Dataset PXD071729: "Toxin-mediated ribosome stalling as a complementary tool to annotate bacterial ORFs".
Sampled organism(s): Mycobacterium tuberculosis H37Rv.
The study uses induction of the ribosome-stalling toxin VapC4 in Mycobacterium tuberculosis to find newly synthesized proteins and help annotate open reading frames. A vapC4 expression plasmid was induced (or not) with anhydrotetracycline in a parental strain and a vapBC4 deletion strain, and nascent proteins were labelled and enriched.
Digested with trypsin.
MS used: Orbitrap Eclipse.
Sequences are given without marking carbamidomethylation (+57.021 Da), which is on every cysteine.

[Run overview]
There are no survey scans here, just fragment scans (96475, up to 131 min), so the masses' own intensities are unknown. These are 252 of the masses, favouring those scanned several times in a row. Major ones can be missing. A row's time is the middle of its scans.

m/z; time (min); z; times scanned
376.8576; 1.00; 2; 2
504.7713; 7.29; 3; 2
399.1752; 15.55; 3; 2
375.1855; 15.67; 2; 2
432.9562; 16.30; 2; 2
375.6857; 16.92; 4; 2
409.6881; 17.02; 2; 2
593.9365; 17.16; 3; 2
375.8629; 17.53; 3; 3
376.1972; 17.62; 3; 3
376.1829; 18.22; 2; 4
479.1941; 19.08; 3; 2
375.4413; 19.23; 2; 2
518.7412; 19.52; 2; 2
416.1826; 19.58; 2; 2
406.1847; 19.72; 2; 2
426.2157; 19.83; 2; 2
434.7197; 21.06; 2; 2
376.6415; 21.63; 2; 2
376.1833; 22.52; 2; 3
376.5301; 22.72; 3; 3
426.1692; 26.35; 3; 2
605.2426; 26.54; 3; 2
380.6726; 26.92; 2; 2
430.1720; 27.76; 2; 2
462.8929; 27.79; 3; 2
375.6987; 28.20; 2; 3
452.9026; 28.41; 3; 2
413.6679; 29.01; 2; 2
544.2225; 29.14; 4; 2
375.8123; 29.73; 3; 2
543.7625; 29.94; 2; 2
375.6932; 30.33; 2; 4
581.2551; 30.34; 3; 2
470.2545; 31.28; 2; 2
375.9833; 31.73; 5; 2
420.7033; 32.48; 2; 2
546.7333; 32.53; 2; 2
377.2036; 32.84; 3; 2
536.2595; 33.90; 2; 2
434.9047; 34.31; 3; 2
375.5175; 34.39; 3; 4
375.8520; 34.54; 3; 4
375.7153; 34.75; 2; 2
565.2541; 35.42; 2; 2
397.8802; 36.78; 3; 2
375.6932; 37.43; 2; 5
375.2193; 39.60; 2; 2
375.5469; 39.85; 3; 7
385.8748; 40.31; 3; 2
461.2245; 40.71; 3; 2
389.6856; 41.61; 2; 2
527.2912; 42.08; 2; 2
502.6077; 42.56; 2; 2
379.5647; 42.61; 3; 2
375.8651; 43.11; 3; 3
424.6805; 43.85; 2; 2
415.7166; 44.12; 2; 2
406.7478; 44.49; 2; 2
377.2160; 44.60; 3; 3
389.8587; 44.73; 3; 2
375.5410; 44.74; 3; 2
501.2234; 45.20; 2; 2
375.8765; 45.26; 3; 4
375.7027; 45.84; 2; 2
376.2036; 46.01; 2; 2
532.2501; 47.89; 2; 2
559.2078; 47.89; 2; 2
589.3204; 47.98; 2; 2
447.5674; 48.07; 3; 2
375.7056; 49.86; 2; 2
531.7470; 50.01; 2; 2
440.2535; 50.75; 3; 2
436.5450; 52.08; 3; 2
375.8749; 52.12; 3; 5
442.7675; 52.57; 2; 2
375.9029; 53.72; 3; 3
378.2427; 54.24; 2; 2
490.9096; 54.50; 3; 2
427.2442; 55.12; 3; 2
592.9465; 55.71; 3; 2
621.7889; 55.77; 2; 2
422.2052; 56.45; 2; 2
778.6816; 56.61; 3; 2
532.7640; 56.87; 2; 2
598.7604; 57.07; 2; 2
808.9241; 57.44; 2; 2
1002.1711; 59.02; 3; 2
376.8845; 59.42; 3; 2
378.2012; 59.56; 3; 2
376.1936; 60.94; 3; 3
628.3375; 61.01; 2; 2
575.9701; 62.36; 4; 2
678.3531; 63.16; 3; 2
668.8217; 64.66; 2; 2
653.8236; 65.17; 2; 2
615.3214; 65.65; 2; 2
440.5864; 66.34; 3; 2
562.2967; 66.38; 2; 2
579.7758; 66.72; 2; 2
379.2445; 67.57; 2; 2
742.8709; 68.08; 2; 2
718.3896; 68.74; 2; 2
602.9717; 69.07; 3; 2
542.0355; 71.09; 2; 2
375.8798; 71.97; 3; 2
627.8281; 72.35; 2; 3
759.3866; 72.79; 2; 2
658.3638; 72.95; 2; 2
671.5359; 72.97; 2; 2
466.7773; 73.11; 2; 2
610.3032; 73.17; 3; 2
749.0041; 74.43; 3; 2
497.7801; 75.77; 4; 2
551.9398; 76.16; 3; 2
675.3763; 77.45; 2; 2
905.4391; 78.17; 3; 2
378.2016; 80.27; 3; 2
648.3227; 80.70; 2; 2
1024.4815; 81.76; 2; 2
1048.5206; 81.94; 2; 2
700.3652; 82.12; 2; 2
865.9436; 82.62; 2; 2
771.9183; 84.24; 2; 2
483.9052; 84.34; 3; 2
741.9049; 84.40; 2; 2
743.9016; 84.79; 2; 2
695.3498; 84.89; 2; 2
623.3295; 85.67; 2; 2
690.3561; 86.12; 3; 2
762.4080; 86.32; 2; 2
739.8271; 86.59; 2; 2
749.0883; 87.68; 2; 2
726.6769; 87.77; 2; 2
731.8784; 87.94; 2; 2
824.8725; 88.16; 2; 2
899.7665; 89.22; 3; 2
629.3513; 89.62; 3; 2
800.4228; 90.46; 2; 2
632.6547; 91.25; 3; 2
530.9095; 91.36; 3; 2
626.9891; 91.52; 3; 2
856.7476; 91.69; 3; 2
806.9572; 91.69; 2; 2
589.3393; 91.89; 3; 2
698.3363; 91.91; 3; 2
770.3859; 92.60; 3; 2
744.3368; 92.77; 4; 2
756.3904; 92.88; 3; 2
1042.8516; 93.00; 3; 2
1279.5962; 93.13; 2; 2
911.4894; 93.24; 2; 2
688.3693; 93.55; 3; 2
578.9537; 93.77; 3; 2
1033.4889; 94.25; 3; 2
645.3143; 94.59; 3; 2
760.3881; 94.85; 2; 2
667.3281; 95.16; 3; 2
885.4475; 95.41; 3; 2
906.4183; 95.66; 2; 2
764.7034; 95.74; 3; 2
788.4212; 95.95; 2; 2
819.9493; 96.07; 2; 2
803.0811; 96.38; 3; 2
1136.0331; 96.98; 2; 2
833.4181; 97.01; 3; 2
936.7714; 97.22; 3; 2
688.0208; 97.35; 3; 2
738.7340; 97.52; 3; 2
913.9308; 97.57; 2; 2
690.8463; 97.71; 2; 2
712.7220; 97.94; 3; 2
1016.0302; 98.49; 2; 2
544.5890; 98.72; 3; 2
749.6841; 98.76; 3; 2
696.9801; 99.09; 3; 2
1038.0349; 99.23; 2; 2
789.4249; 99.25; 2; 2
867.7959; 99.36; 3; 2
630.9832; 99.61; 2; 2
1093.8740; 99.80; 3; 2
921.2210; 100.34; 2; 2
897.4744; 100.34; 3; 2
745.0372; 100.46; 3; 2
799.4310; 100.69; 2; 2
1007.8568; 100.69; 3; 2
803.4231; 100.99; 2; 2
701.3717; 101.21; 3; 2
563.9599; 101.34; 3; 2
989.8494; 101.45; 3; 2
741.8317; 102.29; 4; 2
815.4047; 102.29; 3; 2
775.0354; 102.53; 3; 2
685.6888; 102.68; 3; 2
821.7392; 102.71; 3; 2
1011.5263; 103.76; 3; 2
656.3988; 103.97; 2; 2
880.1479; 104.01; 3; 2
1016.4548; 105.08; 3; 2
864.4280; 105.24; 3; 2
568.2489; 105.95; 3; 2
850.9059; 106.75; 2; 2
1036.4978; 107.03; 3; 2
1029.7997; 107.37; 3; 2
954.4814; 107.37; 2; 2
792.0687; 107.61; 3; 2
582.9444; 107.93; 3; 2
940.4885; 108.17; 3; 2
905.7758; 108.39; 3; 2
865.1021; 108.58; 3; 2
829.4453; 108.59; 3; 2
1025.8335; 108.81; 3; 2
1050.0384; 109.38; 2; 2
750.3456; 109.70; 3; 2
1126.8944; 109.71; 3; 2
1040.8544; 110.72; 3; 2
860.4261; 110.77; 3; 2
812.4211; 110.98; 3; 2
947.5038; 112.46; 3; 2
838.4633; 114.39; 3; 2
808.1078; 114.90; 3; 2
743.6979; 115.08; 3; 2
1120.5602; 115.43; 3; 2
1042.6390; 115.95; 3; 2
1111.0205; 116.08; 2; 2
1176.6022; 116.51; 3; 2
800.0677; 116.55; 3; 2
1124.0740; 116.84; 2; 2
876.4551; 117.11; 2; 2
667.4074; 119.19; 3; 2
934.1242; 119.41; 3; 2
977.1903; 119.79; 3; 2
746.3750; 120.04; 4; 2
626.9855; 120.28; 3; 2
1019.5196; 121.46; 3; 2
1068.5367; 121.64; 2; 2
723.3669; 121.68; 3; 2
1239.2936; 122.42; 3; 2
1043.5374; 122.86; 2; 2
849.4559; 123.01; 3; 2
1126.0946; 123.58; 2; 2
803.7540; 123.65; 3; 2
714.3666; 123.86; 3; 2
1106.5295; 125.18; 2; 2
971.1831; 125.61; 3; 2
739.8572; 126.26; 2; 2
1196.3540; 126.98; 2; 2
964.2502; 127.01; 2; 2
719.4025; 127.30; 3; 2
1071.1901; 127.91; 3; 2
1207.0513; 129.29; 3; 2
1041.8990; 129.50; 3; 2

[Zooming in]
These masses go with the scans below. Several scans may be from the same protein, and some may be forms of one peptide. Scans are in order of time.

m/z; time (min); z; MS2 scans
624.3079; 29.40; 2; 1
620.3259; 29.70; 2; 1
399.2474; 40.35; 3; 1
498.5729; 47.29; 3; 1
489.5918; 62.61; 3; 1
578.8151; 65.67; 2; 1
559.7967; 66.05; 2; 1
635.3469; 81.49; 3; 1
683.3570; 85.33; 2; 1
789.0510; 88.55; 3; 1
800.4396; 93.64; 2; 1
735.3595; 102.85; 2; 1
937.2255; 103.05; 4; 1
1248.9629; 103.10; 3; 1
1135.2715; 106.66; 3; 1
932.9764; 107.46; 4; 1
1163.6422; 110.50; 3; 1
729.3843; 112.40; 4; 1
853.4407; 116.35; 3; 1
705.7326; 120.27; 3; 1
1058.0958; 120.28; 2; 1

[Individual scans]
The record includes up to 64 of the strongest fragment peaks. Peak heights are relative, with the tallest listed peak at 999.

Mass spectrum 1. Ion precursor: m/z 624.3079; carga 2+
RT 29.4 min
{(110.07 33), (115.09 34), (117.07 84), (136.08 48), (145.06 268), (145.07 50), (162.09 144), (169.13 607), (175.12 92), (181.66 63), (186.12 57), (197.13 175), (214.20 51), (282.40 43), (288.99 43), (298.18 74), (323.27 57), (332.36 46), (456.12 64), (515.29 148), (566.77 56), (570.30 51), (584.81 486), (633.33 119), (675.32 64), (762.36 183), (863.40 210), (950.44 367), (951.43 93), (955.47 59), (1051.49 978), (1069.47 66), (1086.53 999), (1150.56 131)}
Fragment matches: 1051.49 [y10], 169.13 [a2], 950.44 [y9], 863.40 [y8], 762.36 [y7], 197.13 [b2], 515.29 [y5], 1150.56 [y11], 175.12 [y1], 298.18 [b3], 675.32 [y6], 566.77 [y11-H2O(2+)]
Candidate: PVTSTSCPTAAR, 0.99
Protein: Conserved protein (Rv2405, P71738)

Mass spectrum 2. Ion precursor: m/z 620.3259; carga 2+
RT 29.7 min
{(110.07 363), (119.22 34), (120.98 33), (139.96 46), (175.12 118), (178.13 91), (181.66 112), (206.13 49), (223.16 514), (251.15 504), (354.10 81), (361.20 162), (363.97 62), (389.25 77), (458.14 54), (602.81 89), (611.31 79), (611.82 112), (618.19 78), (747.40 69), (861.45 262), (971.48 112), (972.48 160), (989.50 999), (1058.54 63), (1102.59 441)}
Fragment matches: 989.50 [y8], 223.16 [a2], 251.15 [b2], 1102.59 [y9], 110.07 [imm(H)], 861.45 [y7], 361.20 [b3-H2O], 972.48 [y8-NH3], 175.12 [y1], 389.25 [y3], 747.40 [y6]
Candidate: HLQNTQETLR, 0.99
Protein: Conserved protein (Rv2405, P71738)

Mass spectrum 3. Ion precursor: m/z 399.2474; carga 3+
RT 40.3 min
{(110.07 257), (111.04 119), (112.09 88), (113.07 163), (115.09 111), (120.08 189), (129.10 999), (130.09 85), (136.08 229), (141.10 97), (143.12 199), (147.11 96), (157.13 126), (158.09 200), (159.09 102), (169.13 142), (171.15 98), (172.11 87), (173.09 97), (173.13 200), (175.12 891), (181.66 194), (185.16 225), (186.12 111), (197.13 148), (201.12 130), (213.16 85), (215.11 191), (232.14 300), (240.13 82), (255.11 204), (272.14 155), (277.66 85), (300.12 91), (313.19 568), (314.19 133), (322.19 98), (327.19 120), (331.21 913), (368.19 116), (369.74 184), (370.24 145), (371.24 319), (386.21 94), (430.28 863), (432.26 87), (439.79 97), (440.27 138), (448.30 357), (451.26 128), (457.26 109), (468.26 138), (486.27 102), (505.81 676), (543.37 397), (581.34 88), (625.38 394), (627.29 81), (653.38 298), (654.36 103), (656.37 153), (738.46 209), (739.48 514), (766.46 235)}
Fragment matches: 331.21 [y3], 175.12 [y1], 430.28 [y4], 505.81 [y9(2+)], 739.48 [y7], 543.37 [y5], 625.38 [a6], 448.30 [y8(2+)], 232.14 [y2], 653.38 [b6], 766.46 [b7], 185.16 [internal VL-CO], 738.46 [a7], 158.09 [y1-NH3], 215.11 [y2-NH3], 272.14 [internal DR], 197.13 [internal PV], 370.24 [y7(2+)], 169.13 [internal PV-CO], 468.26 [internal DRPV], 314.19 [y3-NH3], 327.19 [b6(2+)], 186.12 [b2], 457.26 [b4], 439.79 [y8-NH3(2+)], 112.09 [imm(R-NH3)], 213.16 [internal VL], 277.66 [b5(2+)]
Candidate: GKDRPVLVVGR, 0.99
Protein: Conserved protein (Rv2405, P71738)

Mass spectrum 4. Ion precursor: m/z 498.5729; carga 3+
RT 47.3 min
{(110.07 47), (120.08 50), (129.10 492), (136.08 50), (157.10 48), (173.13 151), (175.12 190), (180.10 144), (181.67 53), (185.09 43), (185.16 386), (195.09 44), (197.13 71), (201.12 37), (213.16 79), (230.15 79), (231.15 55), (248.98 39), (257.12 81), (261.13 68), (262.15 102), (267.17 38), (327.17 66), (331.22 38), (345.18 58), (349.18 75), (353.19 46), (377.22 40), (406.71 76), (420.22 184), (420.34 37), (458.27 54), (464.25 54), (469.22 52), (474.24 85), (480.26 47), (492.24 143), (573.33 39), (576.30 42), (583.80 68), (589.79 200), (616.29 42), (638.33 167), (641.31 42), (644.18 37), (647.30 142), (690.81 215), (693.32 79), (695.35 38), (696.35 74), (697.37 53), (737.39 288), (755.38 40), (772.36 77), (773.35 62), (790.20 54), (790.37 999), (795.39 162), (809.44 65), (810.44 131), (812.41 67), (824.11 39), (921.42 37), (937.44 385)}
Fragment matches: 690.81 [y13(2+)], 589.79 [y11(2+)], 175.12 [y1], 173.13 [a2], 647.30 [y12(2+)], 331.22 [y2], 201.12 [b2], 921.42 [y8]
Candidate: ISDSGLGMTDADRR, 0.90
Protein: histidine kinase (Rv3365c, Q93IG6)
Probable co-eluting peptide: LVDTKFPSNTESR (3+, m/z 498.59): 213.16 [b2], 262.15 [y2], 492.24 [y4], 693.32 [y6], 790.37 [y7], 937.44 [y8]

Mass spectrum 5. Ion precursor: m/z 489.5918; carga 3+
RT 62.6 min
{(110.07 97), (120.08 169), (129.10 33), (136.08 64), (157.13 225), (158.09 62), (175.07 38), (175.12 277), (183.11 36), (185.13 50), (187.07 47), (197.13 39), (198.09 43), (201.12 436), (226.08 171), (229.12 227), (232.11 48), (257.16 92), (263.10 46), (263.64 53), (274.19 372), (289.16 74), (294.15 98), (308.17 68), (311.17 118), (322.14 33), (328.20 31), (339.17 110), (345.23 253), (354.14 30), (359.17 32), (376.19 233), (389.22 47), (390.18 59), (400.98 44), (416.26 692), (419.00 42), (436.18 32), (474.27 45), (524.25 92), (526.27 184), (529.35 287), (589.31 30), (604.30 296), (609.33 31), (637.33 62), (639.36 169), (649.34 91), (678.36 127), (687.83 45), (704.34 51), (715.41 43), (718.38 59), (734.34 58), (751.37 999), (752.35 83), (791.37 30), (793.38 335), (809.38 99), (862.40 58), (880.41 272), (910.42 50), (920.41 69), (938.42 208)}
Fragment matches: 416.26 [y4], 274.19 [y2], 529.35 [y5], 175.12 [y1], 345.23 [y3], 938.42 [b9], 809.38 [b8], 110.07 [imm(H)], 524.25 [b5], 257.16 [y2-NH3], 752.35 [b7], 920.41 [b9-H2O], 308.17 [b3], 158.09 [y1-NH3], 637.33 [b6], 734.34 [b7-H2O], 910.42 [a9], 715.41 [y7], 328.20 [y3-NH3], 609.33 [a6], 354.14 [internal HTD], 791.37 [b8-H2O]
Candidate: VAHTDLDGEIAAVR, 0.99
Protein: histidine kinase (Rv3365c, Q93IG6)

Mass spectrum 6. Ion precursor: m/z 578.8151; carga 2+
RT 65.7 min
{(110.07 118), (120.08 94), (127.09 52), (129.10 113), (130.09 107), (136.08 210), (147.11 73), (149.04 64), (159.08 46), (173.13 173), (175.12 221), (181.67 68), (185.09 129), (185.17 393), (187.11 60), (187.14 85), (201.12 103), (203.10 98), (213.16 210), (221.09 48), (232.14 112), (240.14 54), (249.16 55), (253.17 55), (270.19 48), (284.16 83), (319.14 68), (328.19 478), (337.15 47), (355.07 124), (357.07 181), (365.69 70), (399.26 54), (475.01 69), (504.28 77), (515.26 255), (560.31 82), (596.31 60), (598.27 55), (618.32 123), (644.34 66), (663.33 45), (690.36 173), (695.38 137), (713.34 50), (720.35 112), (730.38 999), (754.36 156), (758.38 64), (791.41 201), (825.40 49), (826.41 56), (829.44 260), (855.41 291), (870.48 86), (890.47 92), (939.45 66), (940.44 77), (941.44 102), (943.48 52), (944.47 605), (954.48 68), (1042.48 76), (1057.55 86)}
Fragment matches: 730.38 [y6], 944.47 [y8], 328.19 [b3], 185.17 [a2], 829.44 [y7], 175.12 [y1], 213.16 [b2], 173.13 [internal SI-CO], 201.12 [internal SI], 1057.55 [y9], 504.28 [y4], 365.69 [y6(2+)], 713.34 [y6-NH3], 270.19 [y2-H2O]
Candidate: VLDVPEESIR, 0.99
Protein: Conserved protein (Rv2405, P71738)

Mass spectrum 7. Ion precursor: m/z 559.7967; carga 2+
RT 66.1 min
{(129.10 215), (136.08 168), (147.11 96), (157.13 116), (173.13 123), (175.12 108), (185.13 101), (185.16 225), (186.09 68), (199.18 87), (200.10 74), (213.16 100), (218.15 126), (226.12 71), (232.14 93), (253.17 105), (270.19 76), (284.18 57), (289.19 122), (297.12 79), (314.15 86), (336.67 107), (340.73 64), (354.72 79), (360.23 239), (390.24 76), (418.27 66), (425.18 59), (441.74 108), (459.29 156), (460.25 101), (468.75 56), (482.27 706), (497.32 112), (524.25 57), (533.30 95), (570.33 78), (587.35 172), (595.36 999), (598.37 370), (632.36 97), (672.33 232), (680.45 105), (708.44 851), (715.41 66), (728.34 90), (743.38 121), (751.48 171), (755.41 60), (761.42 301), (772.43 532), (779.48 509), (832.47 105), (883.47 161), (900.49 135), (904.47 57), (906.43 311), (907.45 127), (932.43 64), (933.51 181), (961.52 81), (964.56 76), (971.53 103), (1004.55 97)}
Fragment matches: 772.43 [b7], 906.43 [y8], 672.33 [y6], 185.16 [a2], 136.08 [imm(Y)], 175.12 [y1], 336.67 [y6(2+)], 460.25 [y4], 213.16 [b2], 232.14 [y2]
Candidate: LVYAPDLDGR, 0.99
Protein: Conserved protein (Rv2405, P71738)
Probable co-eluting peptide: LRPDILAQGQQVAAAK (3+, m/z 560.32): 147.11 [y1], 218.15 [y2], 270.19 [b2], 289.19 [y3], 360.23 [y4], 459.29 [y5], 482.27 [b4], 587.35 [y6], 595.36 [b5], 708.44 [b6], 715.41 [y7], 779.48 [b7], 900.49 [y9], 964.56 [b9], 971.53 [y10]

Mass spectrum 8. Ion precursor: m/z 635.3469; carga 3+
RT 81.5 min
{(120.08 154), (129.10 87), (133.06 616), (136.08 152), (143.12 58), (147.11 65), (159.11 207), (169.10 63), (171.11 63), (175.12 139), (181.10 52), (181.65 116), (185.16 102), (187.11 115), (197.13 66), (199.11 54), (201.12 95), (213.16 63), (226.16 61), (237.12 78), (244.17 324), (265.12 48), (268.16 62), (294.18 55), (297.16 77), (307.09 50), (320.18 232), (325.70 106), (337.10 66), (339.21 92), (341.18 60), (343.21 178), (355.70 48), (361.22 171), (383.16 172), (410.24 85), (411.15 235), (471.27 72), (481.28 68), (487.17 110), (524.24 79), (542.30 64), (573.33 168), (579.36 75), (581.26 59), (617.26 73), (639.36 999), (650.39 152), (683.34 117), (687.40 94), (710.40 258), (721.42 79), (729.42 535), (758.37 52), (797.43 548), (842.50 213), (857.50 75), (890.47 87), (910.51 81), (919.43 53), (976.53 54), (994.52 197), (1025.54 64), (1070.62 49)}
Fragment matches: 639.36 [y6], 797.43 [y8], 710.40 [y7], 320.18 [y6(2+)], 994.52 [b11], 343.21 [y3], 650.39 [b7], 175.12 [y1], 339.21 [internal PVAA], 410.24 [internal PVAAA], 910.51 [y9], 721.42 [b8], 297.16 [internal PAQ], 579.36 [b6], 471.27 [y4], 481.28 [internal PVAAAA], 542.30 [y5], 1025.54 [y10], 171.11 [a2], 268.16 [internal PVA], 294.18 [b3-H2O], 199.11 [b2], 181.10 [b2-H2O], 355.70 [y7(2+)]
Candidate: PTIPVAAAASDISAPAQPAR, 0.99
Protein: histidine kinase (Rv3365c, Q93IG6)

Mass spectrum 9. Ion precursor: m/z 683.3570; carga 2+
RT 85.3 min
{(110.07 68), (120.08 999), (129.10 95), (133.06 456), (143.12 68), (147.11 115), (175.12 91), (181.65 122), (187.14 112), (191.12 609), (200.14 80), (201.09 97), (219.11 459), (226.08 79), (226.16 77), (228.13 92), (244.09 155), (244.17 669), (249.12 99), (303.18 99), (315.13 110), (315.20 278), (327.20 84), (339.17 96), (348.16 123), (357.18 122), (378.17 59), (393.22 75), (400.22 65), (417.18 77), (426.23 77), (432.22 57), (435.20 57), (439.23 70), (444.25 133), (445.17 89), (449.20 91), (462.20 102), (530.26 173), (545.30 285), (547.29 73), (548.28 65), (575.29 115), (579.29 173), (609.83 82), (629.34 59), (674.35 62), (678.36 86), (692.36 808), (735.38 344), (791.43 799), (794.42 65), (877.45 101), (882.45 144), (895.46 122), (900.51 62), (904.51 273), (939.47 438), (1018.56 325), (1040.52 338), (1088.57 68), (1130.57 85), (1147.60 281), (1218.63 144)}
Fragment matches: 120.08 [imm(F)], 692.36 [y6], 791.43 [y7], 244.17 [y2], 191.12 [a2], 219.11 [b2], 1018.56 [y9], 545.30 [y5], 1147.60 [y10], 315.20 [y3], 904.51 [y8], 244.09 [internal EN], 1218.63 [y11], 444.25 [y4], 348.16 [b3], 357.18 [internal ENL], 147.11 [y1], 575.29 [b5], 315.13 [internal AEN], 462.20 [b4], 249.12 [internal FT], 201.09 [internal AE], 339.17 [internal ENL-H2O], 129.10 [y1-H2O], 228.13 [internal NL], 449.20 [internal FTEA], 445.17 [b4-NH3], 1130.57 [y10-NH3], 327.20 [internal NLV], 609.83 [y11(2+)], 200.14 [internal NL-CO], 226.08 [internal EN-H2O], 426.23 [y4-H2O], 226.16 [y2-H2O], 674.35 [b6], 378.17 [internal FTE]
Candidate: FAENLVFTEAPK, 0.99
Protein: Conserved protein (Rv2405, P71738)

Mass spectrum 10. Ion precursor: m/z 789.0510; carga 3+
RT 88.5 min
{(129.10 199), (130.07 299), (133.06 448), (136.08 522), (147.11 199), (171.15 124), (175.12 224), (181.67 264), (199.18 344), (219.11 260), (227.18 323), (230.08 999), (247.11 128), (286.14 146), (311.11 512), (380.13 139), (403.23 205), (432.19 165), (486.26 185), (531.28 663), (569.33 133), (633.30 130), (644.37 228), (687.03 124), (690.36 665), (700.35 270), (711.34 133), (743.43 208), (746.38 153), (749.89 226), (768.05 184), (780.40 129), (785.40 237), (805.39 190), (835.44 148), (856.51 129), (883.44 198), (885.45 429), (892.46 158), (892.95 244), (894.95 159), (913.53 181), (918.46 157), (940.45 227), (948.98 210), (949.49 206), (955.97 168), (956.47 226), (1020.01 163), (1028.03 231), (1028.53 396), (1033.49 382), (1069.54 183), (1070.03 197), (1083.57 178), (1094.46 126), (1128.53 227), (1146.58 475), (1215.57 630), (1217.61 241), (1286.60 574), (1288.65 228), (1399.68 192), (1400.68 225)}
Fragment matches: 1215.57 [y12], 1286.60 [y13], 136.08 [imm(Y)], 311.11 [b2], 1028.53 [y21(2+) 13C], 700.35 [y14(2+)], 785.40 [y16(2+)], 1028.03 [y21(2+)], 1128.53 [y11], 940.45 [y9], 749.89 [y15(2+)], 1400.68 [y14 13C], 948.98 [y19(2+)], 403.23 [y4], 147.11 [y1], 129.10 [y1-H2O], 883.44 [y8], 1399.68 [y14], 892.46 [y18(2+)], 746.38 [y7], 286.14 [internal DVA], 380.13 [b3-H2O], 247.11 [b2-CH4SO]
Candidate: YM(+15.99)SALDVAVLASSTGHDVEGAQK, 0.99
Protein: histidine kinase (Rv3365c, Q93IG6)
Probable co-eluting peptide: AAM(+15.99)AALDIDPAFAER (2+, m/z 789.39): 175.12 [y1], 432.19 [b5], 690.36 [y6], 1033.49 [y9], 1146.58 [y10], 1288.65 [y12]

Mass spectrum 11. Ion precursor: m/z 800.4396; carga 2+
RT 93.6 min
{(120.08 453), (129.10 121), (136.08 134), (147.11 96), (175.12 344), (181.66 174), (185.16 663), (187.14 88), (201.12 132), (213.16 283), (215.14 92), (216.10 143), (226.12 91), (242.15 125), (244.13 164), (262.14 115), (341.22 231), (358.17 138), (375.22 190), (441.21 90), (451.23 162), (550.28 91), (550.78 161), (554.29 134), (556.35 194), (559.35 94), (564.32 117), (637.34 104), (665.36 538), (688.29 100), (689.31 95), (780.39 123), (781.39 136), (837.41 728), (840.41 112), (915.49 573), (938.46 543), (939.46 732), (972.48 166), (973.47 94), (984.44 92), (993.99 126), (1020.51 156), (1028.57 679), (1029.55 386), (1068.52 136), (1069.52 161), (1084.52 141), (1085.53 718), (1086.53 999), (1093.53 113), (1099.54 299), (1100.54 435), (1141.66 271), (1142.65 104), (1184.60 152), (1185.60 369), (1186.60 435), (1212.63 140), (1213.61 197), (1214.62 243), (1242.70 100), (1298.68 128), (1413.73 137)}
Fragment matches: 1028.57 [y10], 915.49 [y9], 1141.66 [y11], 375.22 [y3], 244.13 [b3], 358.17 [b4], 554.29 [b6-H2O], 129.10 [y1-H2O], 262.14 [y2], 1242.70 [y12], 147.11 [y1], 559.35 [y5], 226.12 [b3-H2O], 441.21 [b5-H2O]
Candidate: SGVNTLLNGGQALLDK, 0.99
Protein: histidine kinase (Rv3365c, Q93IG6)
Probable co-eluting peptide: VLQATNNDKDIVFTGDTLFER (3+, m/z 799.41): 175.12 [y1], 213.16 [b2], 341.22 [b3], 451.23 [y3], 564.32 [y4], 665.36 [y5], 780.39 [y6], 837.41 [y7], 938.46 [y8], 1085.53 [y9], 1099.54 [b10], 1184.60 [y10], 1212.63 [b11]

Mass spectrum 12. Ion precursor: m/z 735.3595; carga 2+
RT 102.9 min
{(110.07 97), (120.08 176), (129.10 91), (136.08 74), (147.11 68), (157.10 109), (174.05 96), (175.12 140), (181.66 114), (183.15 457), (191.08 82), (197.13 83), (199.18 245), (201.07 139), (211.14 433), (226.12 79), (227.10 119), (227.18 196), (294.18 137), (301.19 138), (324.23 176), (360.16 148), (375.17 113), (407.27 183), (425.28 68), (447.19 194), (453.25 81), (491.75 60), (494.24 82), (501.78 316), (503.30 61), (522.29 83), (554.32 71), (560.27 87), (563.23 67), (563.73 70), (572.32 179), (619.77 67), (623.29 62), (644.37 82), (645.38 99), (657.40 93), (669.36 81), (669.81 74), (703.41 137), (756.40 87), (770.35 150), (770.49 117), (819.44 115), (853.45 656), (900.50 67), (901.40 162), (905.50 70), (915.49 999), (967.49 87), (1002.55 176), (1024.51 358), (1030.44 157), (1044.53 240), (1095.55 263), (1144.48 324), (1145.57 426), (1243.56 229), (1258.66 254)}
Fragment matches: 1144.48 [y9], 199.18 [a2], 1243.56 [y10], 227.18 [b2], 120.08 [imm(F)], 901.40 [y7], 1030.44 [y8], 770.35 [y6], 175.12 [y1], 494.24 [y4], 669.81 [y11-H2O(2+)], 563.73 [y9-H2O(2+)], 623.29 [y5]
Candidate: LLVNEMFETMSR, 0.99
Protein: histidine kinase (Rv3365c, Q93IG6)

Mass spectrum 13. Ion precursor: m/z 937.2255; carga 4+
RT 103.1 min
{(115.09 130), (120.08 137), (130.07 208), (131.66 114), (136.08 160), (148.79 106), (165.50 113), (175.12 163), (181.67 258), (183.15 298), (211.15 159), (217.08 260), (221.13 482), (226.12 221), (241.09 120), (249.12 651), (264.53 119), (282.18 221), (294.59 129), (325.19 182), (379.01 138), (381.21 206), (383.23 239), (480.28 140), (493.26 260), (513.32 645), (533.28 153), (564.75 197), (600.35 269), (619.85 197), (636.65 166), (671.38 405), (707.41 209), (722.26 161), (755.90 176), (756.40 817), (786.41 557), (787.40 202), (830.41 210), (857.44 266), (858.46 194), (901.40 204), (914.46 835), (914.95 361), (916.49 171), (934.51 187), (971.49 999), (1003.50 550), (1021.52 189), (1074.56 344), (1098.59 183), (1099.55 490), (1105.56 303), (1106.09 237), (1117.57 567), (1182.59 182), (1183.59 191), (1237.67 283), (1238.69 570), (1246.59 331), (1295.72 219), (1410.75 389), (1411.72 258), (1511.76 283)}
Fragment matches: 971.49 [y10], 914.46 [y9], 513.32 [y4], 786.41 [y7], 1003.50 [b10-H2O], 1099.55 [y12], 671.38 [y6], 1246.59 [y13], 1105.56 [y23(2+)], 183.15 [a2], 600.35 [y5], 383.23 [internal PLAT], 282.18 [internal PLA], 1183.59 [y13-CH4SO 13C], 1021.52 [b10], 1182.59 [y13-CH4SO], 325.19 [internal PQV], 175.12 [y1], 211.15 [b2], 480.28 [internal PLATP], 120.08 [imm(F)]
Candidate: LPSFSLTSTSITDGQPLATPQVSGIM(+15.99)GAGGADASPQLR with an M+1 precursor, 0.90
Protein: UPF0098 protein Rv2140c (Rv2140c, P9WFN1)

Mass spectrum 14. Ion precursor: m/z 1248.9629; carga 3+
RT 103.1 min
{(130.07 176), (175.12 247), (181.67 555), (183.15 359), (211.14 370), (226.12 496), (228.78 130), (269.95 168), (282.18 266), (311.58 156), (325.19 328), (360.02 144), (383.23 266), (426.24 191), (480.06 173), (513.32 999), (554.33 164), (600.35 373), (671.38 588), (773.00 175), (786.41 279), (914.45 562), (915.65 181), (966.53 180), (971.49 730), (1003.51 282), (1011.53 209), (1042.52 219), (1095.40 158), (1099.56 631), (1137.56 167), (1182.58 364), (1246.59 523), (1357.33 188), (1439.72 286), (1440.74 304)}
Fragment matches: 513.32 [y4], 971.49 [y10], 1099.56 [y12], 671.38 [y6], 1246.59 [y13], 226.12 [internal QP], 600.35 [y5], 211.14 [b2], 1182.58 [y13-CH4SO], 183.15 [a2], 325.19 [internal PQV], 1439.72 [y16-CH4SO], 1003.51 [b10-H2O], 786.41 [y7], 282.18 [internal PLA], 383.23 [internal PLAT], 175.12 [y1], 1042.52 [y11]
Candidate: LPSFSLTSTSITDGQPLATPQVSGIM(+15.99)GAGGADASPQLR, 0.90
Protein: UPF0098 protein Rv2140c (Rv2140c, P9WFN1)

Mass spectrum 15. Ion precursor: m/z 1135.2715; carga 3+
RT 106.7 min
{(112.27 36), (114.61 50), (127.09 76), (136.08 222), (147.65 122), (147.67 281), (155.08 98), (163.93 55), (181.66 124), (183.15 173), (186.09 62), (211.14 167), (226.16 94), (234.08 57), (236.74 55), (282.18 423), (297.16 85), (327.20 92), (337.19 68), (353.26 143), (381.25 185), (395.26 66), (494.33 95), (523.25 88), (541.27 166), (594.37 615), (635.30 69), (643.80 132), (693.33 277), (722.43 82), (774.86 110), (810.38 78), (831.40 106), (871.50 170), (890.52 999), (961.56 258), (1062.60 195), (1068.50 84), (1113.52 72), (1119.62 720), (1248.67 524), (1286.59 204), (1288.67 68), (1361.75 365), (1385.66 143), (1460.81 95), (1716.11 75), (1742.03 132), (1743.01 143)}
Fragment matches: 890.52 [y8], 1119.62 [y11], 594.37 [y5], 1248.67 [y12], 282.18 [internal PLA], 1361.75 [y13], 961.56 [y9], 136.08 [imm(Y)], 1286.59 [b14], 1062.60 [y10], 381.25 [internal PLAV], 183.15 [internal LP-CO], 871.50 [y17(2+)], 211.14 [internal LP], 541.27 [b6], 1385.66 [b15], 1742.03 [y17], 155.08 [b2], 1460.81 [y14], 226.16 [a3], 523.25 [b6-H2O], 297.16 [internal PAQ], 1068.50 [b12-H2O], 722.43 [y6], 127.09 [a2], 337.19 [b4-H2O], 395.26 [internal LPLA], 186.09 [internal QG]
Candidate: GPVTGEQGTGTTAEVYLPLAVLEGTAPAQPPKPR with an M+1 precursor, 0.90
Protein: histidine kinase (Rv3365c, Q93IG6)

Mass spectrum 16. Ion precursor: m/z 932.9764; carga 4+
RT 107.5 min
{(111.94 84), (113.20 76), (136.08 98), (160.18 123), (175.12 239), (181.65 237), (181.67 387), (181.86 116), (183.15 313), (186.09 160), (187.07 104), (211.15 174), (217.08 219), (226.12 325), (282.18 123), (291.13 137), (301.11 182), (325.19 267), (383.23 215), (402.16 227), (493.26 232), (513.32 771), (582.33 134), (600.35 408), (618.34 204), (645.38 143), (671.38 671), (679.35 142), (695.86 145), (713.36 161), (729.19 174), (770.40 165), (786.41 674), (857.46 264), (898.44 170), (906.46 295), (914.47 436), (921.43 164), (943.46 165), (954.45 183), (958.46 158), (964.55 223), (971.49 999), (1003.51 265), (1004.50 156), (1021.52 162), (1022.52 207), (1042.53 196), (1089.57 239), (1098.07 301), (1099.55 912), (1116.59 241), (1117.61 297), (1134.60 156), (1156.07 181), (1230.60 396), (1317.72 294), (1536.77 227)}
Relative to scan 14, this peptide measures about 15.99 Da lighter. Shared peaks include scan 14's y1, y4, y5, y6, y7, y10, y11 and y12. Moved by the same mass: scan 14's y13 to 1230.60.
Fragment matches: 971.49 [y10], 1099.55 [y12], 513.32 [y4], 786.41 [y7], 671.38 [y6], 914.47 [y9], 600.35 [y5], 1230.60 [y13], 226.12 [internal QP], 183.15 [a2], 906.46 [y19(2+)], 325.19 [internal PQV], 1003.51 [b10-H2O], 1116.59 [b11-H2O], 175.12 [y1], 402.16 [internal TDGQ], 217.08 [internal TD], 383.23 [internal PLAT], 1022.52 [b10 13C], 1042.53 [y11], 301.11 [internal DGQ], 211.15 [b2], 1021.52 [b10], 186.09 [internal GQ], 1134.60 [b11], 582.33 [internal PQVSGI], 282.18 [internal PLA], 187.07 [internal AD]
Candidate: LPSFSLTSTSITDGQPLATPQVSGIMGAGGADASPQLR, 0.90
Protein: UPF0098 protein Rv2140c (Rv2140c, P9WFN1)

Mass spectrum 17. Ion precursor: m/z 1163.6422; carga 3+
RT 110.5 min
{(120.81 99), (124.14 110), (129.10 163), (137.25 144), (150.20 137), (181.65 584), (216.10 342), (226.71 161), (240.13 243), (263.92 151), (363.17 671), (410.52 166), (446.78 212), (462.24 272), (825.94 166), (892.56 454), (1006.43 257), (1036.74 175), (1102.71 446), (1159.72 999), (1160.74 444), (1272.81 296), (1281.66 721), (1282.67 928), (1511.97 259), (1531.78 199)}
Fragment matches: 1159.72 [y11], 892.56 [y8], 1102.71 [y10], 1272.81 [y12], 240.13 [internal PAA], 446.78 [y8(2+)]
Candidate: VFAIKPPCPEPAAADPTDVPAAIGPLPPVTLLPR with an M+1 precursor, 0.60
Protein: histidine kinase (Rv3365c, Q93IG6), if the peptide is right

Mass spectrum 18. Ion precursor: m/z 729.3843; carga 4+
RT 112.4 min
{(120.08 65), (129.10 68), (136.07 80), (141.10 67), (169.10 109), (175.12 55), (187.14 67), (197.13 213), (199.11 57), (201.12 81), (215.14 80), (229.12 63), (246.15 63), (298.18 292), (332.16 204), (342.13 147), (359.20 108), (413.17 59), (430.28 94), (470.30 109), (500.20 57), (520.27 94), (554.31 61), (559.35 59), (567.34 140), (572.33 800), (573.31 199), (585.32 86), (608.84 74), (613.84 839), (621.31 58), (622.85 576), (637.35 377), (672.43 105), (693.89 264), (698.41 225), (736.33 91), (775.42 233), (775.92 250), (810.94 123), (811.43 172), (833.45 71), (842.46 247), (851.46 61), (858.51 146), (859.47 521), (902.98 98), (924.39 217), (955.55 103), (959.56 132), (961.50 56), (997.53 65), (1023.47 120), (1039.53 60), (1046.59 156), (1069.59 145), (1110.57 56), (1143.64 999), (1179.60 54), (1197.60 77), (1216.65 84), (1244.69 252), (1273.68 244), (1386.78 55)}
Fragment matches: 859.47 [y15(2+)], 637.35 [y11(2+)], 693.89 [y12(2+)], 775.92 [y13(2+) 13C], 842.46 [y7], 1273.68 [y11], 775.42 [y13(2+)], 698.41 [b6], 332.16 [internal PAY], 573.31 [y15(3+)], 811.43 [y14(2+) 13C], 342.13 [internal PED], 1069.59 [y9], 567.34 [y5], 810.94 [y14(2+)], 470.30 [b4], 955.55 [y8], 902.98 [y16(2+)], 520.27 [b9(2+)], 430.28 [y4], 585.32 [b5], 1216.65 [y10], 201.12 [a2], 136.07 [imm(Y)], 1197.60 [b11], 608.84 [y10(2+)], 120.08 [imm(F)], 229.12 [b2], 246.15 [y2], 1039.53 [b9], 413.17 [internal PEDA], 500.20 [internal PEDAS], 1110.57 [b10], 175.12 [y1], 1386.78 [y12], 1179.60 [b11-H2O]
Candidate: VEKLDLPEDASPAYLGFNLFQHAIAR, 0.99
Protein: UPF0098 protein Rv2140c (Rv2140c, P9WFN1)
Probable co-eluting peptide: LTTPSTWLEALVK (2+, m/z 729.91): 215.14 [b2], 559.35 [y5], 672.43 [y6], 858.51 [y7], 959.56 [y8], 1046.59 [y9], 1143.64 [y10], 1244.69 [y11]

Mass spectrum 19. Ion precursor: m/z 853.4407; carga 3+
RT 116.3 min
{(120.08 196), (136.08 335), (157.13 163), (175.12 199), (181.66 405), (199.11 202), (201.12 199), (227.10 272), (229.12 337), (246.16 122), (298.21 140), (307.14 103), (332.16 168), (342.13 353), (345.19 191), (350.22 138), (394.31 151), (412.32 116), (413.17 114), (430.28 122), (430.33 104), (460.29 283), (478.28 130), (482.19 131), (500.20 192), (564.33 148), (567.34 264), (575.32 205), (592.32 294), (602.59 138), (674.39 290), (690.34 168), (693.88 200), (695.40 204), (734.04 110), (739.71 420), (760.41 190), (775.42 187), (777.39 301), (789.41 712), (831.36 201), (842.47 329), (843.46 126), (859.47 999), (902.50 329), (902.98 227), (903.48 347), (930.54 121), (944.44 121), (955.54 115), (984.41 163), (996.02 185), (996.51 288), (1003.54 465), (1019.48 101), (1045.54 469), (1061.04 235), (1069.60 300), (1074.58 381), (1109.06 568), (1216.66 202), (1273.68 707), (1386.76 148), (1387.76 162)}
Against scan 18, this peptide measures about 356.21 Da lighter. The peaks in common include scan 18's y9, y10, y11, y12, y12(2+), y13(2+), y15(2+) and y16(2+). Moved by the same mass: that scan's b5 to 229.12 (b2 here).
Fragment matches: 859.47 [y15(2+)], 1273.68 [y11], 1109.06 [y20(2+)], 739.71 [y20(3+)], 342.13 [internal PED], 903.48 [y16(2+) 13C], 229.12 [b2], 136.08 [imm(Y)], 842.47 [y7], 1069.60 [y9], 996.51 [y18(2+) 13C], 567.34 [y5], 902.98 [y16(2+)], 695.40 [y6], 1216.66 [y10], 693.88 [y12(2+)], 175.12 [y1], 201.12 [a2], 120.08 [imm(F)], 500.20 [internal PEDAS], 775.42 [y13(2+)], 996.02 [y18(2+)], 332.16 [internal PAY], 1387.76 [y12 13C], 1386.76 [y12], 478.28 [y8(2+)], 430.28 [y4], 246.16 [y2], 955.54 [y8], 413.17 [internal PEDA]
Candidate: LDLPEDASPAYLGFNLFQHAIAR, 0.99
Protein: UPF0098 protein Rv2140c (Rv2140c, P9WFN1)

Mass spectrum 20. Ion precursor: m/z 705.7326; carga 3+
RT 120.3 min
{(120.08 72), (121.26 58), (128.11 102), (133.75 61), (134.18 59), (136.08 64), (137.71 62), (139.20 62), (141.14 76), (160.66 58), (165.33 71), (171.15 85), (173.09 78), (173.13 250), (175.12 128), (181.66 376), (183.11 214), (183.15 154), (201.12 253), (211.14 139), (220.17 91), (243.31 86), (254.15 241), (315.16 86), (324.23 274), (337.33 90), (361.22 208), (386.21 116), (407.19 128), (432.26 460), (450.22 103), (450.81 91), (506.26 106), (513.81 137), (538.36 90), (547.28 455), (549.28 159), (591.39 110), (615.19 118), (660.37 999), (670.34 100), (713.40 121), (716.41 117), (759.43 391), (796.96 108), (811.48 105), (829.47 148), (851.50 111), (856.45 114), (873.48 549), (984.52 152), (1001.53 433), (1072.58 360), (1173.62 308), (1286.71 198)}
Fragment matches: 660.37 [y6], 873.48 [y8], 432.26 [y4], 547.28 [y5], 1001.53 [y9], 759.43 [y7], 1072.58 [y10], 1173.62 [y11], 324.23 [internal PLL], 201.12 [b2], 173.13 [a2], 254.15 [b3-H2O], 183.11 [b2-H2O], 361.22 [y3], 1286.71 [y12], 183.15 [internal PL-CO], 984.52 [y9-NH3], 829.47 [b8], 211.14 [internal PL], 407.19 [internal TAYA], 175.12 [y1], 716.41 [b7], 856.45 [y8-NH3], 796.96 [y15-NH3(2+)], 506.26 [b5], 811.48 [b8-H2O], 538.36 [internal PLLLT], 173.09 [internal TA], 136.08 [imm(Y)]
Candidate: VTAYAPLLLTAQNVIDASVR, 0.99
Protein: histidine kinase (Rv3365c, Q93IG6)

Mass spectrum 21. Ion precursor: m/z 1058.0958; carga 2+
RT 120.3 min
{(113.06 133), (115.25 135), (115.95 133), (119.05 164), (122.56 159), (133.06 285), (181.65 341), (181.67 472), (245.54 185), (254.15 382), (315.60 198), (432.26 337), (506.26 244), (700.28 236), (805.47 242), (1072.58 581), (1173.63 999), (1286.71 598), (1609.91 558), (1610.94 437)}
Same neutral mass as scan 20, at another charge and at about the same time. Recurring here: that scan's b5, y4, y10, y11 and y12.
Fragment matches: 1173.63 [y11], 1286.71 [y12], 1072.58 [y10], 1609.91 [y15], 254.15 [b3-H2O], 432.26 [y4], 506.26 [b5], 805.47 [y15(2+)]
Candidate: VTAYAPLLLTAQNVIDASVR, 0.90
Protein: histidine kinase (Rv3365c, Q93IG6)

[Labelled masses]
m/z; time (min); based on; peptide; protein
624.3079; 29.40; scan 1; PVTSTSCPTAAR; Conserved protein (P71738)
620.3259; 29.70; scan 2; HLQNTQETLR; Conserved protein (P71738)
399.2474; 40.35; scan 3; GKDRPVLVVGR; Conserved protein (P71738)
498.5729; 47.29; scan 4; ISDSGLGMTDADRR; histidine kinase (Q93IG6)
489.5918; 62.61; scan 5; VAHTDLDGEIAAVR; histidine kinase (Q93IG6)
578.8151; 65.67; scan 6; VLDVPEESIR; Conserved protein (P71738)
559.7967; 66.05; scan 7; LVYAPDLDGR; Conserved protein (P71738)
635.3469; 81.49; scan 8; PTIPVAAAASDISAPAQPAR; histidine kinase (Q93IG6)
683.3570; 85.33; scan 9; FAENLVFTEAPK; Conserved protein (P71738)
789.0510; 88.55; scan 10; YM(+15.99)SALDVAVLASSTGHDVEGAQK; histidine kinase (Q93IG6)
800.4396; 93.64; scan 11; SGVNTLLNGGQALLDK; histidine kinase (Q93IG6)
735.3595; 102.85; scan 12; LLVNEMFETMSR; histidine kinase (Q93IG6)
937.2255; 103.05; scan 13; LPSFSLTSTSITDGQPLATPQVSGIM(+15.99)GAGGADASPQLR with an M+1 precursor; Rv2140c
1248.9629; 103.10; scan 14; LPSFSLTSTSITDGQPLATPQVSGIM(+15.99)GAGGADASPQLR; Rv2140c
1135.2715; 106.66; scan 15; GPVTGEQGTGTTAEVYLPLAVLEGTAPAQPPKPR with an M+1 precursor; histidine kinase (Q93IG6)
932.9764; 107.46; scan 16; LPSFSLTSTSITDGQPLATPQVSGIMGAGGADASPQLR; Rv2140c
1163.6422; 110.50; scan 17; VFAIKPPCPEPAAADPTDVPAAIGPLPPVTLLPR with an M+1 precursor (uncertain); histidine kinase (Q93IG6), if the peptide is right
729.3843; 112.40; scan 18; VEKLDLPEDASPAYLGFNLFQHAIAR; Rv2140c
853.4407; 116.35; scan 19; LDLPEDASPAYLGFNLFQHAIAR; Rv2140c
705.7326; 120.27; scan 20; VTAYAPLLLTAQNVIDASVR; histidine kinase (Q93IG6)
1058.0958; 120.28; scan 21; VTAYAPLLLTAQNVIDASVR; histidine kinase (Q93IG6)

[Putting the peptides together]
- Scans 1, 2, 3, 6, 7 and 9: 6 peptides of Conserved protein (Rv2405, P71738). These scans cover residues 4-15, 19-28, 57-68, 72-81, 101-111 and 155-164 of its 189 residues.
- Scans 4, 5, 8, 10, 11, 12, 15, 20 and 21: 8 peptides of histidine kinase (Rv3365c, Q93IG6). These scans cover residues 7-26, 92-114, 138-153, 165-184, 357-370, 414-425, 561-574 and 614-647 of its 876 residues. Scan 17 may belong here too.
- Scans 13, 14, 16, 18 and 19: 3 peptides of UPF0098 protein Rv2140c (Rv2140c, P9WFN1). These scans cover residues 14-51 and 141-166 of its 176 residues.